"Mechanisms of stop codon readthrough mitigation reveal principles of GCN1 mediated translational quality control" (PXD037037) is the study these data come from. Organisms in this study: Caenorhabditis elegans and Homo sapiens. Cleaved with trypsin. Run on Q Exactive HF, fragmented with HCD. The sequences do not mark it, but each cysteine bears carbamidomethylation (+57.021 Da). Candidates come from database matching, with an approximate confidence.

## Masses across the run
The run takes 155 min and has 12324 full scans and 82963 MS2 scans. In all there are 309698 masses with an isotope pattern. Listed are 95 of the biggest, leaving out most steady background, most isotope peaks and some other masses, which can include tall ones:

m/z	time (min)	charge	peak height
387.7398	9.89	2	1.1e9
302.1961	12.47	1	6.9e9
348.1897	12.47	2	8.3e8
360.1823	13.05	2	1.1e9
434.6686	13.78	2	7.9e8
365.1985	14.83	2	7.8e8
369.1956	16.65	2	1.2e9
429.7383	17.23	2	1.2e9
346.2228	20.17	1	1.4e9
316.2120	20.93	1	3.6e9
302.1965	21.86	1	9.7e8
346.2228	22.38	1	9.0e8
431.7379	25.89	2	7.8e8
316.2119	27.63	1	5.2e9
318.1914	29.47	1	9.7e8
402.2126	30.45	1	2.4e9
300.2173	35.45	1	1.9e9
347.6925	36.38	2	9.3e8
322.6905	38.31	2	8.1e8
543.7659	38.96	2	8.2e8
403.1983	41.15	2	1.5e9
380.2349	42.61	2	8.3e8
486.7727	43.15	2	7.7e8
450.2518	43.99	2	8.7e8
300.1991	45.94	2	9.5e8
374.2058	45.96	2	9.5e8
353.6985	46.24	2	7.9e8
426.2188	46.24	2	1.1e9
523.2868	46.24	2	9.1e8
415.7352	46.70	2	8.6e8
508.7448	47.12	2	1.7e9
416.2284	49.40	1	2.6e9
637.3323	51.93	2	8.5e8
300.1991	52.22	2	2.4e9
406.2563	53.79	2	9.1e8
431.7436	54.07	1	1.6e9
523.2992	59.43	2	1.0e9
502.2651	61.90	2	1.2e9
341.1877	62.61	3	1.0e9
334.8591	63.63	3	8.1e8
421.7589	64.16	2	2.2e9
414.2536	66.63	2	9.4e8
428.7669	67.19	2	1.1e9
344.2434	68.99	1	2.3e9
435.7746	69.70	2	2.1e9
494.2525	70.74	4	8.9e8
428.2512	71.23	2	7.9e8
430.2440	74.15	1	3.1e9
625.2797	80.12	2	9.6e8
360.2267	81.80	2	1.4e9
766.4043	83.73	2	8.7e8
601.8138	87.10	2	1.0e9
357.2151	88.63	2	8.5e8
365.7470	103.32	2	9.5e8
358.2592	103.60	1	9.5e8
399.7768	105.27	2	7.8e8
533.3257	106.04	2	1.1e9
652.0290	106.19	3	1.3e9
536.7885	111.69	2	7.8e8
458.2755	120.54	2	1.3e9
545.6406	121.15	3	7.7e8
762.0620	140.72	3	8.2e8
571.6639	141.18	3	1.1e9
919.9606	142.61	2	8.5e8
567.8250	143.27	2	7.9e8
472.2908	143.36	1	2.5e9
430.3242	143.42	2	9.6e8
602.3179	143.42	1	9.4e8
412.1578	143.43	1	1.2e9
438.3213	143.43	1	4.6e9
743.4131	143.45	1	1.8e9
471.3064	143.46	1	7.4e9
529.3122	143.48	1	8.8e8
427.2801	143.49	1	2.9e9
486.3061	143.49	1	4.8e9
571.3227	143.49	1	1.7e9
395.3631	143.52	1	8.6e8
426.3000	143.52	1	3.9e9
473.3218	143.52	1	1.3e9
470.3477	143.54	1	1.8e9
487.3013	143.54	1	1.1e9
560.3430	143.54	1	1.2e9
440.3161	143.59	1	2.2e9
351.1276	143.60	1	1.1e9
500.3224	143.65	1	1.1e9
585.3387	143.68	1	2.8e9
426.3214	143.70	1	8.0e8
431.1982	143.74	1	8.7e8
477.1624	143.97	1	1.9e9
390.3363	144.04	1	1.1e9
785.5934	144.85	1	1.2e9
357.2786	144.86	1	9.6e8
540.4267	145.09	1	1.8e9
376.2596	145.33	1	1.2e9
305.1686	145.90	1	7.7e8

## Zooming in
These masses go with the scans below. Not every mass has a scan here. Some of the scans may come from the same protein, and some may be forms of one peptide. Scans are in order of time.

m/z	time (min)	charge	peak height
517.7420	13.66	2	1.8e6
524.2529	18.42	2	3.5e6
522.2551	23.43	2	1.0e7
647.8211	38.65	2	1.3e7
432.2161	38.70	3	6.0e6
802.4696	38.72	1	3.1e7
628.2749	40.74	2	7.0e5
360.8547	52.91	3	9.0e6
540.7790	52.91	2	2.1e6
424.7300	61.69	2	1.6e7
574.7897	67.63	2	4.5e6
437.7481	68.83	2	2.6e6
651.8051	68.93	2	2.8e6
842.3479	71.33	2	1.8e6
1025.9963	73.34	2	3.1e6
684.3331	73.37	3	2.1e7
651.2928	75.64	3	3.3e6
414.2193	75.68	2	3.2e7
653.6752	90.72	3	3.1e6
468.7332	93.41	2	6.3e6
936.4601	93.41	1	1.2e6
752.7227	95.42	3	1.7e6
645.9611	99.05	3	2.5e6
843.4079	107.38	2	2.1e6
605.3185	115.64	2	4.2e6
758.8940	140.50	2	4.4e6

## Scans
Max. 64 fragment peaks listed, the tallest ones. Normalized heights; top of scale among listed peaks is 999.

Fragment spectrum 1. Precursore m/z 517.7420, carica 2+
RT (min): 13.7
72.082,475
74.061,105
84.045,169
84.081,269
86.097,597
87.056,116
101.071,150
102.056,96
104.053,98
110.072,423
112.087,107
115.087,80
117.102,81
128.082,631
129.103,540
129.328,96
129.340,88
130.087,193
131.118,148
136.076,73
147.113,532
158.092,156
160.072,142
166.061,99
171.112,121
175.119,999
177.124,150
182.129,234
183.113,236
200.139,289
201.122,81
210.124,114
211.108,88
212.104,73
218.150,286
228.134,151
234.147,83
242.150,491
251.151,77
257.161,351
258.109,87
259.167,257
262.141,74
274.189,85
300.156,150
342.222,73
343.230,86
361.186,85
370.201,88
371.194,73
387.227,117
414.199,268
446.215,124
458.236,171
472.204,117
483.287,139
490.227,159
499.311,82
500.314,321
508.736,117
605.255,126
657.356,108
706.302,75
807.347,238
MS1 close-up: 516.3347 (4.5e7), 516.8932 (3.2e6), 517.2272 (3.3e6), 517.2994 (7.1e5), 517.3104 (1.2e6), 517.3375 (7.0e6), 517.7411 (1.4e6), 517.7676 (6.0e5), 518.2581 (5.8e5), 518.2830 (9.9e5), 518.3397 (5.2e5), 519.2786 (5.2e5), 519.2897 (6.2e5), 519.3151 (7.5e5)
Proposed peptide: QVTTDEGER [confident, 99%]
Source protein: Ras-related protein rab-6.2 (rab-6.2, Q22782)
What each peak is: 175.119 y1, 361.186 y3, 490.227 y4, 605.255 y5, 706.302 y6, 807.347 y7, 228.134 b2, 158.092 y1-NH3, 210.124 b2-H2O, 211.108 b2-NH3, 101.071 a1, 200.139 a2, 508.736 parent-H2O++, 72.082 immonium V, 74.061 immonium T, 84.045 immonium E-H2O, 102.056 immonium E, 112.087 immonium R-NH3

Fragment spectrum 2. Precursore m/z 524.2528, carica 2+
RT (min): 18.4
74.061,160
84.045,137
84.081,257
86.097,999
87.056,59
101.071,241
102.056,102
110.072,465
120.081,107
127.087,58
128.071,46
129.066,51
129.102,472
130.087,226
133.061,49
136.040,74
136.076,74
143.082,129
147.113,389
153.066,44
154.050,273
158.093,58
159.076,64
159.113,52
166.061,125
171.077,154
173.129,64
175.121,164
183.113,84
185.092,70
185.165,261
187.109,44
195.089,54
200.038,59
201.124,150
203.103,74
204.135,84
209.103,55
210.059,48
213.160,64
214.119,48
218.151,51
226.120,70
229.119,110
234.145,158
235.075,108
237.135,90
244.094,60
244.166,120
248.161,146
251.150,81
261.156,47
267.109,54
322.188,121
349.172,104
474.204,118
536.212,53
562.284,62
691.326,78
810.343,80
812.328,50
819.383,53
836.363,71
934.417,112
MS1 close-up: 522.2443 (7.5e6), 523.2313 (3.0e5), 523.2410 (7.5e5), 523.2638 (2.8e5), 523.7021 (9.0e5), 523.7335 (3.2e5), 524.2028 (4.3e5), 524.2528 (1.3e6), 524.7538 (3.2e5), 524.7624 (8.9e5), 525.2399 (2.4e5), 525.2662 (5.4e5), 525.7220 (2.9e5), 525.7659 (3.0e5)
Proposed peptide: IDQENVDSK [confident, 99%]
Source protein: Copper transport protein (chca-1, Q5CZ44)
What each peak is: 147.113 y1, 234.145 y2, 349.172 y3, 562.284 y5, 691.326 y6, 819.383 y7, 934.417 y8, 229.119 b2, 129.102 y1-H2O, 130.087 y1-NH3, 201.124 a2, 84.045 immonium E-H2O, 84.081 immonium K-NH3, 86.097 immonium L/I, 87.056 immonium N, 101.071 immonium Q, 102.056 immonium E

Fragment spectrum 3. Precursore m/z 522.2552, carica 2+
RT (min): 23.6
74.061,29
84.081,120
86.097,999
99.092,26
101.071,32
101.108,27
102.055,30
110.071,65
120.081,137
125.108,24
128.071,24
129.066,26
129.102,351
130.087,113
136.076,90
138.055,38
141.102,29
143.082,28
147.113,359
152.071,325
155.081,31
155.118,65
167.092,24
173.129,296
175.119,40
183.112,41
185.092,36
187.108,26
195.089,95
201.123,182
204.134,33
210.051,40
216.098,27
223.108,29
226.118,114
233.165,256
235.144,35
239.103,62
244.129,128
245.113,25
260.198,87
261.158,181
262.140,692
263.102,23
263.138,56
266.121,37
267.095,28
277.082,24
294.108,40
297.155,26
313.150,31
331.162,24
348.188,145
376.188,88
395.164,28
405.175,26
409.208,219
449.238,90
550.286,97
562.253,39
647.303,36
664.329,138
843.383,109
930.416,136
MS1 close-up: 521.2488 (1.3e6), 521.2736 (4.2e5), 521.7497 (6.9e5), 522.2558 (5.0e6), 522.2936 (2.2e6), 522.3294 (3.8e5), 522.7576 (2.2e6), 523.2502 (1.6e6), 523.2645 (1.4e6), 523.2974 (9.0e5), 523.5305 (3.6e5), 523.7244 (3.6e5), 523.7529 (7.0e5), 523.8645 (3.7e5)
Proposed peptide: unassigned

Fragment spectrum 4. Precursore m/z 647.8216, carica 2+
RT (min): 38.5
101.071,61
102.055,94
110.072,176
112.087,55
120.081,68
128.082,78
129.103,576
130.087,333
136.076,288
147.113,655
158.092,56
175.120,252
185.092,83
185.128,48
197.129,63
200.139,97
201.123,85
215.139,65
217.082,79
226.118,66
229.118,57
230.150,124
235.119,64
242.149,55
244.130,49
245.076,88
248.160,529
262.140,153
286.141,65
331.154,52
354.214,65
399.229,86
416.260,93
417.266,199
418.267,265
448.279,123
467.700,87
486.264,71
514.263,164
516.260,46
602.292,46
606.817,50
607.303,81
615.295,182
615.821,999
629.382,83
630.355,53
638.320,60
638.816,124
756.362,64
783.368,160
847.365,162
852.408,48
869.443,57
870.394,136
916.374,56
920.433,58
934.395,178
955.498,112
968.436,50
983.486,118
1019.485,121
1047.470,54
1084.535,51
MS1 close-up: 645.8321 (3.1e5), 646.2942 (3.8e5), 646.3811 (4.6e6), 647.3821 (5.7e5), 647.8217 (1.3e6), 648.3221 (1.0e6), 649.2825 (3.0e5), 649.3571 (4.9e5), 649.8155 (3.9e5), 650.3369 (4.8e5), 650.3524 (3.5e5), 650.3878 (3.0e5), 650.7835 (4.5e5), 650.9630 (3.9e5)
Proposed peptide: RLEDM(ox)ADSITK [confident, 99%]
Source protein: GOLD domain-containing protein (tmed-10, Q20546)
What each peak is: 147.113 y1, 248.160 y2, 448.279 y4, 399.229 b3, 514.263 b4, 331.154 b5++, 847.365 b7, 934.395 b8, 467.700 b8++, 1047.470 b9, 129.103 y1-H2O, 130.087 y1-NH3, 230.150 y2-H2O, 783.368 b7-CH4SO, 870.394 b8-CH4SO, 916.374 b8-H2O, 983.486 b9-CH4SO, 1084.535 b10-CH4SO, 486.264 a4, 1019.485 a9, 615.821 parent-CH4SO++, 638.816 parent-H2O++, 102.055 immonium E, 112.087 immonium R-NH3

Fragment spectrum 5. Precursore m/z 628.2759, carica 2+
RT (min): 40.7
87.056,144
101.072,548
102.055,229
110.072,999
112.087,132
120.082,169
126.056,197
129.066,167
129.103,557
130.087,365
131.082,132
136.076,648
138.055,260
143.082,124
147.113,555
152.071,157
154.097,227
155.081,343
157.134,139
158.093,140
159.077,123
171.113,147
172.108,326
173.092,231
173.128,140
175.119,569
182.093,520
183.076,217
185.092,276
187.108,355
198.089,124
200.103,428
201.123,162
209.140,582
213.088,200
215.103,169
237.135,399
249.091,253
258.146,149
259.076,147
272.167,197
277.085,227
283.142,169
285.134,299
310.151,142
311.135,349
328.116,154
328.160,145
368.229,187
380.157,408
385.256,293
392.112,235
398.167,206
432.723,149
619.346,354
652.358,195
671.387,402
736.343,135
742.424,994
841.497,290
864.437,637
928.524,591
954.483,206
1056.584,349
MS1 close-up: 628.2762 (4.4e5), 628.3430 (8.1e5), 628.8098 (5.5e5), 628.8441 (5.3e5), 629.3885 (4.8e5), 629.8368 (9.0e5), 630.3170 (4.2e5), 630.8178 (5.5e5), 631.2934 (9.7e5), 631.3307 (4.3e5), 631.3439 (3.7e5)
Proposed peptide: M(ox)EDPDYWRK [fairly confident, 95%]
Source protein: Ribosome biogenesis protein BOP1 homolog (Y48B6A.1, Q9U2A9)
What each peak is: 147.113 y1, 652.358 y4, 864.437 y6, 432.723 y6++, 277.085 b2, 392.112 b3, 129.103 y1-H2O, 130.087 y1-NH3, 213.088 b2-CH4SO, 259.076 b2-H2O, 328.116 b3-CH4SO, 249.091 a2, 102.055 immonium E, 112.087 immonium R-NH3, 136.076 immonium Y
Probably co-isolated: QAQSVASAQPIR (2+, m/z 628.34): 175.119 y1, 200.103 b2, 328.160 b3, 385.256 y3, 671.387 y6, 742.424 y7, 928.524 y9, 1056.584 y10

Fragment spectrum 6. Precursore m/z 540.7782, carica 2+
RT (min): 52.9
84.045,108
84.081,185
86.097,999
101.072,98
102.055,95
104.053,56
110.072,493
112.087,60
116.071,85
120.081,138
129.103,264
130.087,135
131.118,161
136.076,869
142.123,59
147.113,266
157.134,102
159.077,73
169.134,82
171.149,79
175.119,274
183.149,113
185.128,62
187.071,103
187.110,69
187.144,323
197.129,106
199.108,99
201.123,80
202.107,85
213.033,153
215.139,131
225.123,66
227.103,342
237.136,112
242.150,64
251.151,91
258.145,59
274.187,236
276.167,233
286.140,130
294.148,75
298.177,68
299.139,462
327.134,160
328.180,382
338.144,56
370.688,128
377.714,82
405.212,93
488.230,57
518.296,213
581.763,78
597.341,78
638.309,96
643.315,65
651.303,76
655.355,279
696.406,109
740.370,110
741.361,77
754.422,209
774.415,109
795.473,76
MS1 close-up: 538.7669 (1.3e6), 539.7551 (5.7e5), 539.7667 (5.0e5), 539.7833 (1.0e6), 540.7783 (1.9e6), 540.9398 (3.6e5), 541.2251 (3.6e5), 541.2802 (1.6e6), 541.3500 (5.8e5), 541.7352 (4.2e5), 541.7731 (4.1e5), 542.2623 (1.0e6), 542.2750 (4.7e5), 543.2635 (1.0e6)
Proposed peptide: YYVHLETR [confident, 99%]
Source protein: GM2 Activator Protein family member (gmap-1, G5ECE7)
What each peak is: 175.119 y1, 276.167 y2, 405.212 y3, 518.296 y4, 655.355 y5, 328.180 y5++, 754.422 y6, 377.714 y6++, 327.134 b2, 299.139 a2, 237.136 int(VH), 251.151 int(HL), 84.045 immonium E-H2O, 86.097 immonium L/I, 102.055 immonium E, 110.072 immonium H, 112.087 immonium R-NH3, 136.076 immonium Y

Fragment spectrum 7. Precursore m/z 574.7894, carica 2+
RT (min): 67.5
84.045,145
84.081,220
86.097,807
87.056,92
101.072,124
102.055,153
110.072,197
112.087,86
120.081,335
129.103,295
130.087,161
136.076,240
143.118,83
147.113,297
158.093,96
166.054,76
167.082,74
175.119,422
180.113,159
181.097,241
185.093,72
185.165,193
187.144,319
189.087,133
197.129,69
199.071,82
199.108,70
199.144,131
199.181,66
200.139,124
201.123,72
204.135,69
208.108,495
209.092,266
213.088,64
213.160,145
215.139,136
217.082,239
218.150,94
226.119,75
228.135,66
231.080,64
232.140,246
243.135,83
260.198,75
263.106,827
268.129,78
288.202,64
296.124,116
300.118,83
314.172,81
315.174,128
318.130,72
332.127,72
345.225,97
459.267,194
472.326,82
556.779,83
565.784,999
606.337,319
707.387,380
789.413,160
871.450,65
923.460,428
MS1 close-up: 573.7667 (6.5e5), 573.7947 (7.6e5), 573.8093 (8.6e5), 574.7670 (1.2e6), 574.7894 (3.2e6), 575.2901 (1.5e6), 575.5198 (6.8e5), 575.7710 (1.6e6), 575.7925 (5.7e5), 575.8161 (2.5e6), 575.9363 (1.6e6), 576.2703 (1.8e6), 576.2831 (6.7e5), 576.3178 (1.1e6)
Proposed peptide: QPSETFNLGR [confident, 99%]
Source protein: Transthyretin-like family protein (ttr-7, Q7YZH4)
What each peak is: 175.119 y1, 232.140 y2, 345.225 y3, 459.267 y4, 606.337 y5, 707.387 y6, 923.460 y8, 226.119 b2, 158.093 y1-NH3, 208.108 b2-H2O, 209.092 b2-NH3, 296.124 b3-NH3, 101.072 a1, 565.784 parent-H2O++, 167.082 int(PS-H2O), 185.093 int(PS), 189.087 int(SE-CO), 199.071 int(SE-H2O), 200.139 int(NL-CO), 217.082 int(SE), 228.135 int(NL), 300.118 int(SET-H2O), 318.130 int(SET), 84.045 immonium E-H2O, 86.097 immonium L/I, 87.056 immonium N, 102.055 immonium E, 112.087 immonium R-NH3, 120.081 immonium F

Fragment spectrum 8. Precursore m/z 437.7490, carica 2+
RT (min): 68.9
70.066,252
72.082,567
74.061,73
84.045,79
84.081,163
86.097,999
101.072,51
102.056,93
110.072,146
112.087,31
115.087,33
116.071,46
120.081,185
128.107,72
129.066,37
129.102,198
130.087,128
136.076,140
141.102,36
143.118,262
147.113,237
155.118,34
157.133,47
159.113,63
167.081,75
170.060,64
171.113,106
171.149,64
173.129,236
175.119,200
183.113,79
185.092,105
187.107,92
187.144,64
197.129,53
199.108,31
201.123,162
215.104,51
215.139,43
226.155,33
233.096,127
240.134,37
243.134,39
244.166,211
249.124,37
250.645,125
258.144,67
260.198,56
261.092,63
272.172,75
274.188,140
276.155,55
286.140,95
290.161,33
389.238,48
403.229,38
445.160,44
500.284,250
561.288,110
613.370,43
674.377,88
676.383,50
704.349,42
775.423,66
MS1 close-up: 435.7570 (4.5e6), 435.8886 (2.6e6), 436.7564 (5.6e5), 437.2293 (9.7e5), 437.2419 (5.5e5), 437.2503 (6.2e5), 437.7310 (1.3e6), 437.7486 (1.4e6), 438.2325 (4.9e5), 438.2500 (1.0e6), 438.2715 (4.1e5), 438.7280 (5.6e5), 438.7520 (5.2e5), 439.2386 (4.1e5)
Proposed peptide: VTVADIEK [confident, 98%]
Source protein: Glutamine-rich protein 2 (QRICH2, Q9H0J4, Homo sapiens)
What each peak is: 147.113 y1, 276.155 y2, 389.238 y3, 674.377 y6, 775.423 y7, 201.123 b2, 129.102 y1-H2O, 130.087 y1-NH3, 258.144 y2-H2O, 183.113 b2-H2O, 173.129 a2, 286.140 int(VAD), 72.082 immonium V, 74.061 immonium T, 84.045 immonium E-H2O, 84.081 immonium K-NH3, 86.097 immonium L/I, 102.056 immonium E

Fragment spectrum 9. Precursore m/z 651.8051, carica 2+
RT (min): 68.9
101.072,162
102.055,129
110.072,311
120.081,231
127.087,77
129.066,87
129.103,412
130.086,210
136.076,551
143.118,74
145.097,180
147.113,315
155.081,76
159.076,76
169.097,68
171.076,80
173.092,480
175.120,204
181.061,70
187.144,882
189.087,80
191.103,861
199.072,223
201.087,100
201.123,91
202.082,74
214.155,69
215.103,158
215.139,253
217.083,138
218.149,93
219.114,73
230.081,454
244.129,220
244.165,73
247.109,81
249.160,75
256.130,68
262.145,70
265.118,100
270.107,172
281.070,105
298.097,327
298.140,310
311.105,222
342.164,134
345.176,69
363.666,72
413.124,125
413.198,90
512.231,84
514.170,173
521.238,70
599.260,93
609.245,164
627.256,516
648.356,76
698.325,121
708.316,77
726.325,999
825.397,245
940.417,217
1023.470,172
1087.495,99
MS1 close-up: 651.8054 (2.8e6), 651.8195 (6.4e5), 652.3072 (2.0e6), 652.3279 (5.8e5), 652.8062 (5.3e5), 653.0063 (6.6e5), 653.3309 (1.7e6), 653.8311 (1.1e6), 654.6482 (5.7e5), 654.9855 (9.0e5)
Proposed peptide: CHDTLVVDTATA [confident, 99%]
Source protein: Ubiquitin-like protein 1-ribosomal protein eS31 fusion protein (rps-27A, P37165)
What each peak is: 191.103 y2, 298.097 b2, 413.124 b3, 514.170 b4, 627.256 b5, 726.325 b6, 363.666 b6++, 825.397 b7, 413.198 b7++, 940.417 b8, 521.238 b9++, 173.092 y2-H2O, 244.129 y3-H2O, 345.176 y4-H2O, 609.245 b5-H2O, 708.316 b6-H2O, 512.231 b9-H2O++, 599.260 a5, 698.325 a6, 187.144 int(TL-CO), 189.087 int(DT-CO), 199.072 int(DT-H2O), 215.103 int(VD), 215.139 int(TL), 217.083 int(DT), 110.072 immonium H

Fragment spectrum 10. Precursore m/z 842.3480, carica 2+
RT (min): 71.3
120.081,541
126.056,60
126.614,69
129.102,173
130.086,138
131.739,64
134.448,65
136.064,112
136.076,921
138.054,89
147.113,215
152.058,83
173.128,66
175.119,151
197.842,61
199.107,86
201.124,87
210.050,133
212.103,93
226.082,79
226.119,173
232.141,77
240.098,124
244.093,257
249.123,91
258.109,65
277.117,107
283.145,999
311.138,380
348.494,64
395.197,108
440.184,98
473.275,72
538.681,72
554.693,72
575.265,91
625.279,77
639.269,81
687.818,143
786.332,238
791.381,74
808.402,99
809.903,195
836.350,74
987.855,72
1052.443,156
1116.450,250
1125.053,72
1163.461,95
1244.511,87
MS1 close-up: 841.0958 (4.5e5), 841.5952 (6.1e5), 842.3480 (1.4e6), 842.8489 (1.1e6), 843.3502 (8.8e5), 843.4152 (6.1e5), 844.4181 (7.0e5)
Proposed peptide: YFEQSNEFEDM(ox)TK [confident, 99%]
Source protein: Kinetochore protein ndc-80 (ndc-80, Q17635)
What each peak is: 147.113 y1, 395.197 y3, 639.269 y5, 786.332 y6, 1116.450 y9, 1244.511 y10, 311.138 b2, 440.184 b3, 129.102 y1-H2O, 130.086 y1-NH3, 575.265 y5-CH4SO, 283.145 a2, 226.082 int(NE-H2O), 240.098 int(EQ-H2O), 244.093 int(NE), 249.123 int(FE-CO), 258.109 int(EQ), 277.117 int(FE), 120.081 immonium F, 136.076 immonium Y

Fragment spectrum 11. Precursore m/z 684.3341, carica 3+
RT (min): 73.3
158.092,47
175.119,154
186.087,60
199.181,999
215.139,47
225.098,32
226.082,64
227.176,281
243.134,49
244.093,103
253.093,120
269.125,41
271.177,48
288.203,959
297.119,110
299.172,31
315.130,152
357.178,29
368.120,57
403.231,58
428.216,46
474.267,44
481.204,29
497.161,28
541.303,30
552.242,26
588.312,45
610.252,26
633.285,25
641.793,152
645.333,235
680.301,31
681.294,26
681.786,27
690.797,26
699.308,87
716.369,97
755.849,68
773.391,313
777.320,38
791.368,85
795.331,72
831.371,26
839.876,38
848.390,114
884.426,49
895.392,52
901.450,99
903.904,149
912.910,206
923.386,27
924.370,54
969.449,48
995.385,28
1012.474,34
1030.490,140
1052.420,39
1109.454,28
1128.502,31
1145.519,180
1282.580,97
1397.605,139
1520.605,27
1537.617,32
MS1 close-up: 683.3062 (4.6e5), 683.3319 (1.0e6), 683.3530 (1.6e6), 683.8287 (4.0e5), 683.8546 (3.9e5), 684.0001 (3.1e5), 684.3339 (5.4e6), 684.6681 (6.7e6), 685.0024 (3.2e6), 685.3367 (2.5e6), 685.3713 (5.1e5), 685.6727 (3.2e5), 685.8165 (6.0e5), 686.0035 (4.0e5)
Proposed peptide: LIENAIDHDEQGAGNADLR [confident, 99%]
Source protein: Syntaxin-1A homolog (unc-64, O16000)
What each peak is: 175.119 y1, 288.203 y2, 403.231 y3, 474.267 y4, 588.312 y5, 645.333 y6, 716.369 y7, 773.391 y8, 901.450 y9, 1030.490 y10, 1145.519 y11, 1282.580 y12, 641.793 y12++, 1397.605 y13, 699.308 y13++, 755.849 y14++, 791.368 y15++, 848.390 y16++, 912.910 y17++, 969.449 y18++, 227.176 b2, 541.303 b5, 158.092 y1-NH3, 271.177 y2-NH3, 884.426 y9-NH3, 1012.474 y10-H2O, 1128.502 y11-NH3, 633.285 y12-NH3++, 690.797 y13-NH3++, 839.876 y16-NH3++, 903.904 y17-H2O++, 199.181 a2, 186.087 int(NA), 215.139 int(IE-CO), 225.098 int(DH-CO), 226.082 int(EN-H2O), 243.134 int(IE), 244.093 int(EN), 253.093 int(DH), 297.119 int(ENA-H2O), 299.172 int(NAI), 315.130 int(ENA), 357.178 int(IEN), 368.120 int(DHD), 428.216 int(IENA), 481.204 int(IDHD), 497.161 int(DHDE)

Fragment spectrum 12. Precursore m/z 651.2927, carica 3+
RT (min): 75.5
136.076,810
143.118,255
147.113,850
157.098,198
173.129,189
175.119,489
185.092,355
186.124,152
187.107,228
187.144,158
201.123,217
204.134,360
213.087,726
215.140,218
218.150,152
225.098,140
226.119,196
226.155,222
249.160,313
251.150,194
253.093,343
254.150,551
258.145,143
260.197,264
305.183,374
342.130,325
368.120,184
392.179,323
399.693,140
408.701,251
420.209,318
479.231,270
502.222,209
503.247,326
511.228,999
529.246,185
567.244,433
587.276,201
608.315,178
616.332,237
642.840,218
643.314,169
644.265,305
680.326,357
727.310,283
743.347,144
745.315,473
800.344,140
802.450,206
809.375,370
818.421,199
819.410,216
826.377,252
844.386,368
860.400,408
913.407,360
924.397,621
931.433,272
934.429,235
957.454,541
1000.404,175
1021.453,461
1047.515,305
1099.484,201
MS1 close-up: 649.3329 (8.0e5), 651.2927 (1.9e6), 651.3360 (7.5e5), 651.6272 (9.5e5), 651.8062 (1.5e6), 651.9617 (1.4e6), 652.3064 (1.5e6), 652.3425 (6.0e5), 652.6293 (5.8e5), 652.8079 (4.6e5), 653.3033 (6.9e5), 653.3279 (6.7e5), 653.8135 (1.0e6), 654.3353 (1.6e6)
Proposed peptide: LYDHDTVSPDELM(ox)DSAK [confident, 99%]
Source protein: Transthyretin-like family protein (ttr-7, Q7YZH4)
What each peak is: 147.113 y1, 218.150 y2, 305.183 y3, 420.209 y4, 567.244 y5, 680.326 y6, 809.375 y7, 924.397 y8, 1021.453 y9, 511.228 y9++, 392.179 b3, 529.246 b4, 644.265 b5, 745.315 b6, 844.386 b7, 201.123 y2-NH3, 503.247 y5-CH4SO, 616.332 y6-CH4SO, 860.400 y8-CH4SO, 957.454 y9-CH4SO, 479.231 y9-CH4SO++, 502.222 y9-H2O++, 727.310 b6-H2O, 826.377 b7-H2O, 913.407 b8-H2O, 249.160 a2, 157.098 int(SP-CO), 185.092 int(SP), 187.107 int(VS), 213.087 int(PD), 225.098 int(DH-CO), 253.093 int(DH), 342.130 int(PDE), 368.120 int(DHD), 136.076 immonium Y

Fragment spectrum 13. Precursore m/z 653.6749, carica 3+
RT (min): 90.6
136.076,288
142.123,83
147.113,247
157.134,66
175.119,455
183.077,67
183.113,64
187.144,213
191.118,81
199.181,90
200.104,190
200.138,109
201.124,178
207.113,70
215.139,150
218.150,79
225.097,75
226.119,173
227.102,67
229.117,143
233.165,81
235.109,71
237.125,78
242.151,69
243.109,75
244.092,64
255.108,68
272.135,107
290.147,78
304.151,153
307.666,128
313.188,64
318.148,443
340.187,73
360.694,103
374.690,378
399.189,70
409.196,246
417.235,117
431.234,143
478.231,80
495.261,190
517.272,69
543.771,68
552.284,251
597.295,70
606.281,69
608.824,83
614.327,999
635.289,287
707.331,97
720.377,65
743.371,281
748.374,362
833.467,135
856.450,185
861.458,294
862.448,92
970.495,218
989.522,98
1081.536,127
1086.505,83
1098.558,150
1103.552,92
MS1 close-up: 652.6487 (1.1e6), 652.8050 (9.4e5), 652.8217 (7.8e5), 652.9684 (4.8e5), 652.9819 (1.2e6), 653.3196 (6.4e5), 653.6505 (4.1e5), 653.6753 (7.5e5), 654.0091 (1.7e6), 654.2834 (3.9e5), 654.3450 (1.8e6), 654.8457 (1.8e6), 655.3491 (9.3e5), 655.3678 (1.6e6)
Proposed peptide: DRHPELIQNLEPQVDR [confident, 99%]
Source protein: Uncharacterized protein F37A4.1 (F37A4.1, P41879)
What each peak is: 175.119 y1, 290.147 y2, 517.272 y4, 614.327 y5, 307.666 y5++, 743.371 y6, 856.450 y7, 970.495 y8, 1098.558 y9, 272.135 b2, 409.196 b3, 635.289 b5, 318.148 b5++, 748.374 b6, 374.690 b6++, 861.458 b7, 431.234 b7++, 989.522 b8, 495.261 b8++, 1103.552 b9, 552.284 b9++, 608.824 b10++, 597.295 y5-NH3, 1081.536 y9-NH3, 255.108 b2-NH3, 543.771 b9-NH3++, 720.377 a6, 833.467 a7, 226.119 int(PQ), 227.102 int(PE), 242.151 int(IQ), 243.109 int(QN), 340.187 int(PEL)

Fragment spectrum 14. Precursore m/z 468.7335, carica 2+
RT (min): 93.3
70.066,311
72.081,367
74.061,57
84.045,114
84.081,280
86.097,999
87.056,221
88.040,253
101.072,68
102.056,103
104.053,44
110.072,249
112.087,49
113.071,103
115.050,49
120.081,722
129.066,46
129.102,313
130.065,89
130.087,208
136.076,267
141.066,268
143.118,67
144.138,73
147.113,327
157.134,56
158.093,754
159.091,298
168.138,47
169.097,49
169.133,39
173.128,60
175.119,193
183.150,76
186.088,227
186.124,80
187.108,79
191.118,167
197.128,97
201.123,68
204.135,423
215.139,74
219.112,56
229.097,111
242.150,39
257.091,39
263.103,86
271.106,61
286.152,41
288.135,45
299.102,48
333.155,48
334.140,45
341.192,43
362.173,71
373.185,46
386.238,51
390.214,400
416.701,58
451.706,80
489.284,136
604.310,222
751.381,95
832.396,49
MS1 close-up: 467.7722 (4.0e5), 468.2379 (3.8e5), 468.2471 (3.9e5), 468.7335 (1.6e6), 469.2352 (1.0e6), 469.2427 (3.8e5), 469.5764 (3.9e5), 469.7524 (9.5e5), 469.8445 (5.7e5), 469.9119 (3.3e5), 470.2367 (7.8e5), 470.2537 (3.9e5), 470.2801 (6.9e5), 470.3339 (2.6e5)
Proposed peptide: NAFDVWGK [confident, 99%]
Source protein: Mitochondrial 2-oxoglutarate/malate carrier protein (misc-1, P90992)
What each peak is: 147.113 y1, 204.135 y2, 390.214 y3, 489.284 y4, 604.310 y5, 751.381 y6, 186.088 b2, 333.155 b3, 129.102 y1-H2O, 130.087 y1-NH3, 186.124 y2-H2O, 187.108 y2-NH3, 373.185 y3-NH3, 87.056 a1, 158.093 a2, 191.118 int(AF-CO), 219.112 int(AF), 263.103 int(FD), 334.140 int(AFD), 362.173 int(FDV), 72.081 immonium V, 84.081 immonium K-NH3, 88.040 immonium D, 120.081 immonium F, 159.091 immonium W

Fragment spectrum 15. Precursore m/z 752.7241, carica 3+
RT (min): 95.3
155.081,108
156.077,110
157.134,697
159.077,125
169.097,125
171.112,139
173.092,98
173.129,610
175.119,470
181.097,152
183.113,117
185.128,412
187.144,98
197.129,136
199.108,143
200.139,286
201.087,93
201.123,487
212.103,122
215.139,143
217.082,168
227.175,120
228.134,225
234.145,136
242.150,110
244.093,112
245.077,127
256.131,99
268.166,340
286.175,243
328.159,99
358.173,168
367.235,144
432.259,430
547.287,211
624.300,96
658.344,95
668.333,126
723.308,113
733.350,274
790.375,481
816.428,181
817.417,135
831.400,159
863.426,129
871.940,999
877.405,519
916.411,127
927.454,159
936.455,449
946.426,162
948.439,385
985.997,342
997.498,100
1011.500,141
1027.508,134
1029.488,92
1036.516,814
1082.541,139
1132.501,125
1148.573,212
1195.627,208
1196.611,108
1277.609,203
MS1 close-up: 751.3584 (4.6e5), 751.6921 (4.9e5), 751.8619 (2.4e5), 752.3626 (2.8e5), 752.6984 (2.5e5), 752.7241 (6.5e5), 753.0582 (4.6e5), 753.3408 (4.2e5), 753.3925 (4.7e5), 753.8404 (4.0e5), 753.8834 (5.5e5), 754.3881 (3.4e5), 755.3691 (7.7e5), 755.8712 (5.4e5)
Proposed peptide: AITVEPERGELLASGGEDGTVR [confident, 99%]
Source protein: Ribosome biogenesis protein BOP1 homolog (Y48B6A.1, Q9U2A9)
What each peak is: 175.119 y1, 432.259 y4, 547.287 y5, 733.350 y7, 790.375 y8, 877.405 y9, 948.439 y10, 871.940 y17++, 936.455 y18++, 985.997 y19++, 1036.516 y20++, 185.128 b2, 286.175 b3, 1082.541 b10, 1195.627 b11, 358.173 y7-H2O++, 863.426 y17-NH3++, 927.454 y18-H2O++, 1027.508 y20-H2O++, 268.166 b3-H2O, 367.235 b4-H2O, 157.134 a2, 159.077 int(AS), 173.129 int(TV-CO), 183.113 int(TV-H2O), 187.144 int(IT-CO), 197.129 int(IT-H2O), 201.123 int(TV), 215.139 int(IT), 217.082 int(ED-CO), 227.175 int(LL), 244.093 int(GGE), 245.077 int(ED)

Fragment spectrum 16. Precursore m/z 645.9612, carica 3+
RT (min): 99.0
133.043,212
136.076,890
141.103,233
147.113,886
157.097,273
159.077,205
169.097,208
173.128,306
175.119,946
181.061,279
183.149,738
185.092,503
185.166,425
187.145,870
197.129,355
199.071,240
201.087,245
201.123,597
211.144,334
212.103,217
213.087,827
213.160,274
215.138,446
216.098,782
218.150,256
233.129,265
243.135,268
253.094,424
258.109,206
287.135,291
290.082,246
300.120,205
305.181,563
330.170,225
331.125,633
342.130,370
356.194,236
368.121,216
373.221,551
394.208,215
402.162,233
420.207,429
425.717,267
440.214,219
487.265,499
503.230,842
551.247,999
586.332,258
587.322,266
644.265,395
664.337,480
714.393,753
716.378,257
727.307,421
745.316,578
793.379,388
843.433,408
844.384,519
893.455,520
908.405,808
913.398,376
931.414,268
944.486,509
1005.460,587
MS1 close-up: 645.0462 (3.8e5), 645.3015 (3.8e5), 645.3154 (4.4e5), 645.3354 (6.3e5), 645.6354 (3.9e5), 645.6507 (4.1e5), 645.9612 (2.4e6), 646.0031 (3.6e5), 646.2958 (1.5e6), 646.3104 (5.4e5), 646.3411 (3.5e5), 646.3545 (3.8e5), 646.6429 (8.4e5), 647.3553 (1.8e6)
Compared with scan 12, this peptide measures about 15.99 Da lighter. The peaks in common include scan 12's b5, b6, b7, y1, y2, y3 and y4. Shifted by that mass: scan 12's y5 to 551.247, y6 to 664.337, y7 to 793.379, y8 to 908.405, y9 to 1005.460.
Proposed peptide: LYDHDTVSPDELMDSAK [confident, 99%]
Source protein: Transthyretin-like family protein (ttr-7, Q7YZH4)
What each peak is: 147.113 y1, 218.150 y2, 305.181 y3, 420.207 y4, 551.247 y5, 664.337 y6, 793.379 y7, 908.405 y8, 1005.460 y9, 503.230 y9++, 644.265 b5, 745.316 b6, 844.384 b7, 931.414 b8, 201.123 y2-NH3, 727.307 b6-H2O, 913.398 b8-H2O, 300.120 int(SPD), 342.130 int(PDE), 368.121 int(DHD), 136.076 immonium Y

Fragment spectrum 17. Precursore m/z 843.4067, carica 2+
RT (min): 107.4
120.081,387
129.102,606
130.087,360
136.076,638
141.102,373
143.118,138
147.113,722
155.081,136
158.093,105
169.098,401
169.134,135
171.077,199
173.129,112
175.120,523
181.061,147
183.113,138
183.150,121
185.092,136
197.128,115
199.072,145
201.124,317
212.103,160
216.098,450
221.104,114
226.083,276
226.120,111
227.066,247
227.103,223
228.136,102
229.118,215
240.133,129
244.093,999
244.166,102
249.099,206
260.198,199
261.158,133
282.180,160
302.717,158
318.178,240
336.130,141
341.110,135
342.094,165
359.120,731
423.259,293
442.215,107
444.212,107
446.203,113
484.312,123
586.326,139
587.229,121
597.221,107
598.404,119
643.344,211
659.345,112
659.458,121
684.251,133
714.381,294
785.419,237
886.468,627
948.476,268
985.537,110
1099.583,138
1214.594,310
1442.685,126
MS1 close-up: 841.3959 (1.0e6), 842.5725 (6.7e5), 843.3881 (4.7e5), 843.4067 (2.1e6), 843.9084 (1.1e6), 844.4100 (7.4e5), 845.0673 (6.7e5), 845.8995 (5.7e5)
Proposed peptide: NEDIDNVTAAGYYIK [confident, 99%]
Source protein: peptidylprolyl isomerase (fkb-7, O61826)
What each peak is: 147.113 y1, 260.198 y2, 423.259 y3, 586.326 y4, 643.344 y5, 714.381 y6, 785.419 y7, 886.468 y8, 985.537 y9, 1099.583 y10, 1214.594 y11, 244.093 b2, 359.120 b3, 587.229 b5, 129.102 y1-H2O, 130.087 y1-NH3, 226.083 b2-H2O, 227.066 b2-NH3, 341.110 b3-H2O, 342.094 b3-NH3, 684.251 b6-NH3, 216.098 a2, 173.129 int(VT-CO), 183.113 int(VT-H2O), 201.124 int(VT), 229.118 int(DI), 136.076 immonium Y

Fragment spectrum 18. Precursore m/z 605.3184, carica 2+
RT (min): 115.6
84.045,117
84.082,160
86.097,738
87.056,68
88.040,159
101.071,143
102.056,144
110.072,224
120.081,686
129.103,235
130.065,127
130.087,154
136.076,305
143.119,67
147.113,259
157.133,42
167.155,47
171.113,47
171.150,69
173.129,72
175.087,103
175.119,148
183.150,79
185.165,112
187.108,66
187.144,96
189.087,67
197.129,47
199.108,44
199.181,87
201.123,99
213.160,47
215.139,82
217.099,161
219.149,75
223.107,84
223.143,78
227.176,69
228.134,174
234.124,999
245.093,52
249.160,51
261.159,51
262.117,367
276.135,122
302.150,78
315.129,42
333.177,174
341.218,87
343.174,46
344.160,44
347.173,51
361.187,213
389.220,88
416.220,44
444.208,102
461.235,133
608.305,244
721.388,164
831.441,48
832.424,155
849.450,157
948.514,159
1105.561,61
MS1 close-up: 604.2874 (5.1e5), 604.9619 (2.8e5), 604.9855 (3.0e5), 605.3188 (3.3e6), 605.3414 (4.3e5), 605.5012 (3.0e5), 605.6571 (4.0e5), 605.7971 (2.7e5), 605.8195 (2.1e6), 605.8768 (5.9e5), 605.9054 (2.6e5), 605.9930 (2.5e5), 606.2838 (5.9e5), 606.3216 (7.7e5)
Proposed peptide: NFVQIFQADK [confident, 99%]
Source protein: GM2 Activator Protein family member (gmap-1, G5ECE7)
What each peak is: 147.113 y1, 333.177 y3, 461.235 y4, 608.305 y5, 721.388 y6, 849.450 y7, 948.514 y8, 262.117 b2, 361.187 b3, 129.103 y1-H2O, 130.087 y1-NH3, 444.208 y4-NH3, 831.441 y7-H2O, 832.424 y7-NH3, 416.220 y7-H2O++, 245.093 b2-NH3, 343.174 b3-H2O, 344.160 b3-NH3, 87.056 a1, 234.124 a2, 228.134 int(VQ), 261.159 int(IF), 276.135 int(FQ), 315.129 int(QAD), 341.218 int(VQI), 347.173 int(FQA), 389.220 int(QIF), 84.045 immonium Q-NH3, 84.082 immonium K-NH3, 86.097 immonium L/I, 88.040 immonium D, 101.071 immonium Q, 120.081 immonium F

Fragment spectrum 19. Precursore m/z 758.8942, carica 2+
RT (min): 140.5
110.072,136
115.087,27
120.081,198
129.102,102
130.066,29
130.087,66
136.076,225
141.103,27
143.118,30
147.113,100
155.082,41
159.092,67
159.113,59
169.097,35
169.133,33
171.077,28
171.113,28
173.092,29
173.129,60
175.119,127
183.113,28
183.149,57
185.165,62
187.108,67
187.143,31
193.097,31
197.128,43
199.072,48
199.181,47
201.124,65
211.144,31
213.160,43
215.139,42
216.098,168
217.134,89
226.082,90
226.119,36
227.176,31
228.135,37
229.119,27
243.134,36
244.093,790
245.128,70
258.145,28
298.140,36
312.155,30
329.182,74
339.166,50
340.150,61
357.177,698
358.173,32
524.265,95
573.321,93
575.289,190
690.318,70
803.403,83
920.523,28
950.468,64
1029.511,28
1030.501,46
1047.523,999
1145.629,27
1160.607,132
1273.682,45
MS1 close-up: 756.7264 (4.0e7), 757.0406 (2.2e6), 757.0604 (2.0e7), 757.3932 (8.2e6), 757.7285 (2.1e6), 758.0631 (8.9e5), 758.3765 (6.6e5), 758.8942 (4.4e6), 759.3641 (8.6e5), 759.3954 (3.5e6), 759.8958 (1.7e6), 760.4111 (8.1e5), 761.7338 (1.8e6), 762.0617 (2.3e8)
Proposed peptide: NELLPFLDQNASR [confident, 99%]
Source protein: GM2 Activator Protein family member (gmap-1, G5ECE7)
What each peak is: 175.119 y1, 575.289 y5, 690.318 y6, 803.403 y7, 950.468 y8, 1047.523 y9, 524.265 y9++, 1160.607 y10, 1273.682 y11, 244.093 b2, 357.177 b3, 245.128 y2-NH3, 1029.511 y9-H2O, 1030.501 y9-NH3, 226.082 b2-H2O, 339.166 b3-H2O, 340.150 b3-NH3, 216.098 a2, 329.182 a3, 183.149 int(LP-CO), 199.181 int(LL-CO), 201.124 int(LD-CO), 211.144 int(LP), 215.139 int(EL-CO), 227.176 int(LL), 229.119 int(LD), 243.134 int(EL), 120.081 immonium F

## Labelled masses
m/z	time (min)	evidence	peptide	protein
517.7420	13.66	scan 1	QVTTDEGER	rab-6.2
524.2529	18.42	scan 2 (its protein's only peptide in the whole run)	IDQENVDSK	chca-1 (rests on one peptide)
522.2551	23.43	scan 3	unassigned	-
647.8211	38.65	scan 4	RLEDM(ox)ADSITK	tmed-10
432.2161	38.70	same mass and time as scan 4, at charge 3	RLEDM(ox)ADSITK	tmed-10
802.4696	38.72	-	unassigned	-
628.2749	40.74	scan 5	M(ox)EDPDYWRK	Y48B6A.1
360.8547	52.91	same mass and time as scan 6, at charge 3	YYVHLETR	gmap-1
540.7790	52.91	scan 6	YYVHLETR	gmap-1
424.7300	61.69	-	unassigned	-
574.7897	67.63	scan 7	QPSETFNLGR	ttr-7
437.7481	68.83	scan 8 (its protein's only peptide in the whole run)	VTVADIEK	QRICH2 (rests on one peptide)
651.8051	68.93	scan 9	CHDTLVVDTATA	rps-27A
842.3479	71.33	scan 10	YFEQSNEFEDM(ox)TK	ndc-80
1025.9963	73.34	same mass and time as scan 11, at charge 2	LIENAIDHDEQGAGNADLR	unc-64
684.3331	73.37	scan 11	LIENAIDHDEQGAGNADLR	unc-64
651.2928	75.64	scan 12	LYDHDTVSPDELM(ox)DSAK	ttr-7
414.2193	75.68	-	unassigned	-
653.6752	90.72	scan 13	DRHPELIQNLEPQVDR	F37A4.1
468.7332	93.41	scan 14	NAFDVWGK	misc-1
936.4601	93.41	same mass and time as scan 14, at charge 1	NAFDVWGK	misc-1
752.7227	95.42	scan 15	AITVEPERGELLASGGEDGTVR	Y48B6A.1
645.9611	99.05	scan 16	LYDHDTVSPDELMDSAK	ttr-7
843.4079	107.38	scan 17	NEDIDNVTAAGYYIK	fkb-7
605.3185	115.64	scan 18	NFVQIFQADK	gmap-1
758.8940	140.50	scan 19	NELLPFLDQNASR	gmap-1

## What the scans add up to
- Scans 5 and 15: 2 peptides of Ribosome biogenesis protein BOP1 homolog (Y48B6A.1, Q9U2A9). These scans cover residues 102-110 and 349-370 of its 674 residues.
- Scans 6, 18 and 19: 3 peptides of GM2 Activator Protein family member (gmap-1, G5ECE7). These scans cover residues 90-97, 136-145 and 172-184 of its 248 residues.
- Scans 7, 12 and 16: 2 peptides of Transthyretin-like family protein (ttr-7, Q7YZH4). These scans cover residues 47-63 and 117-126 of its 142 residues.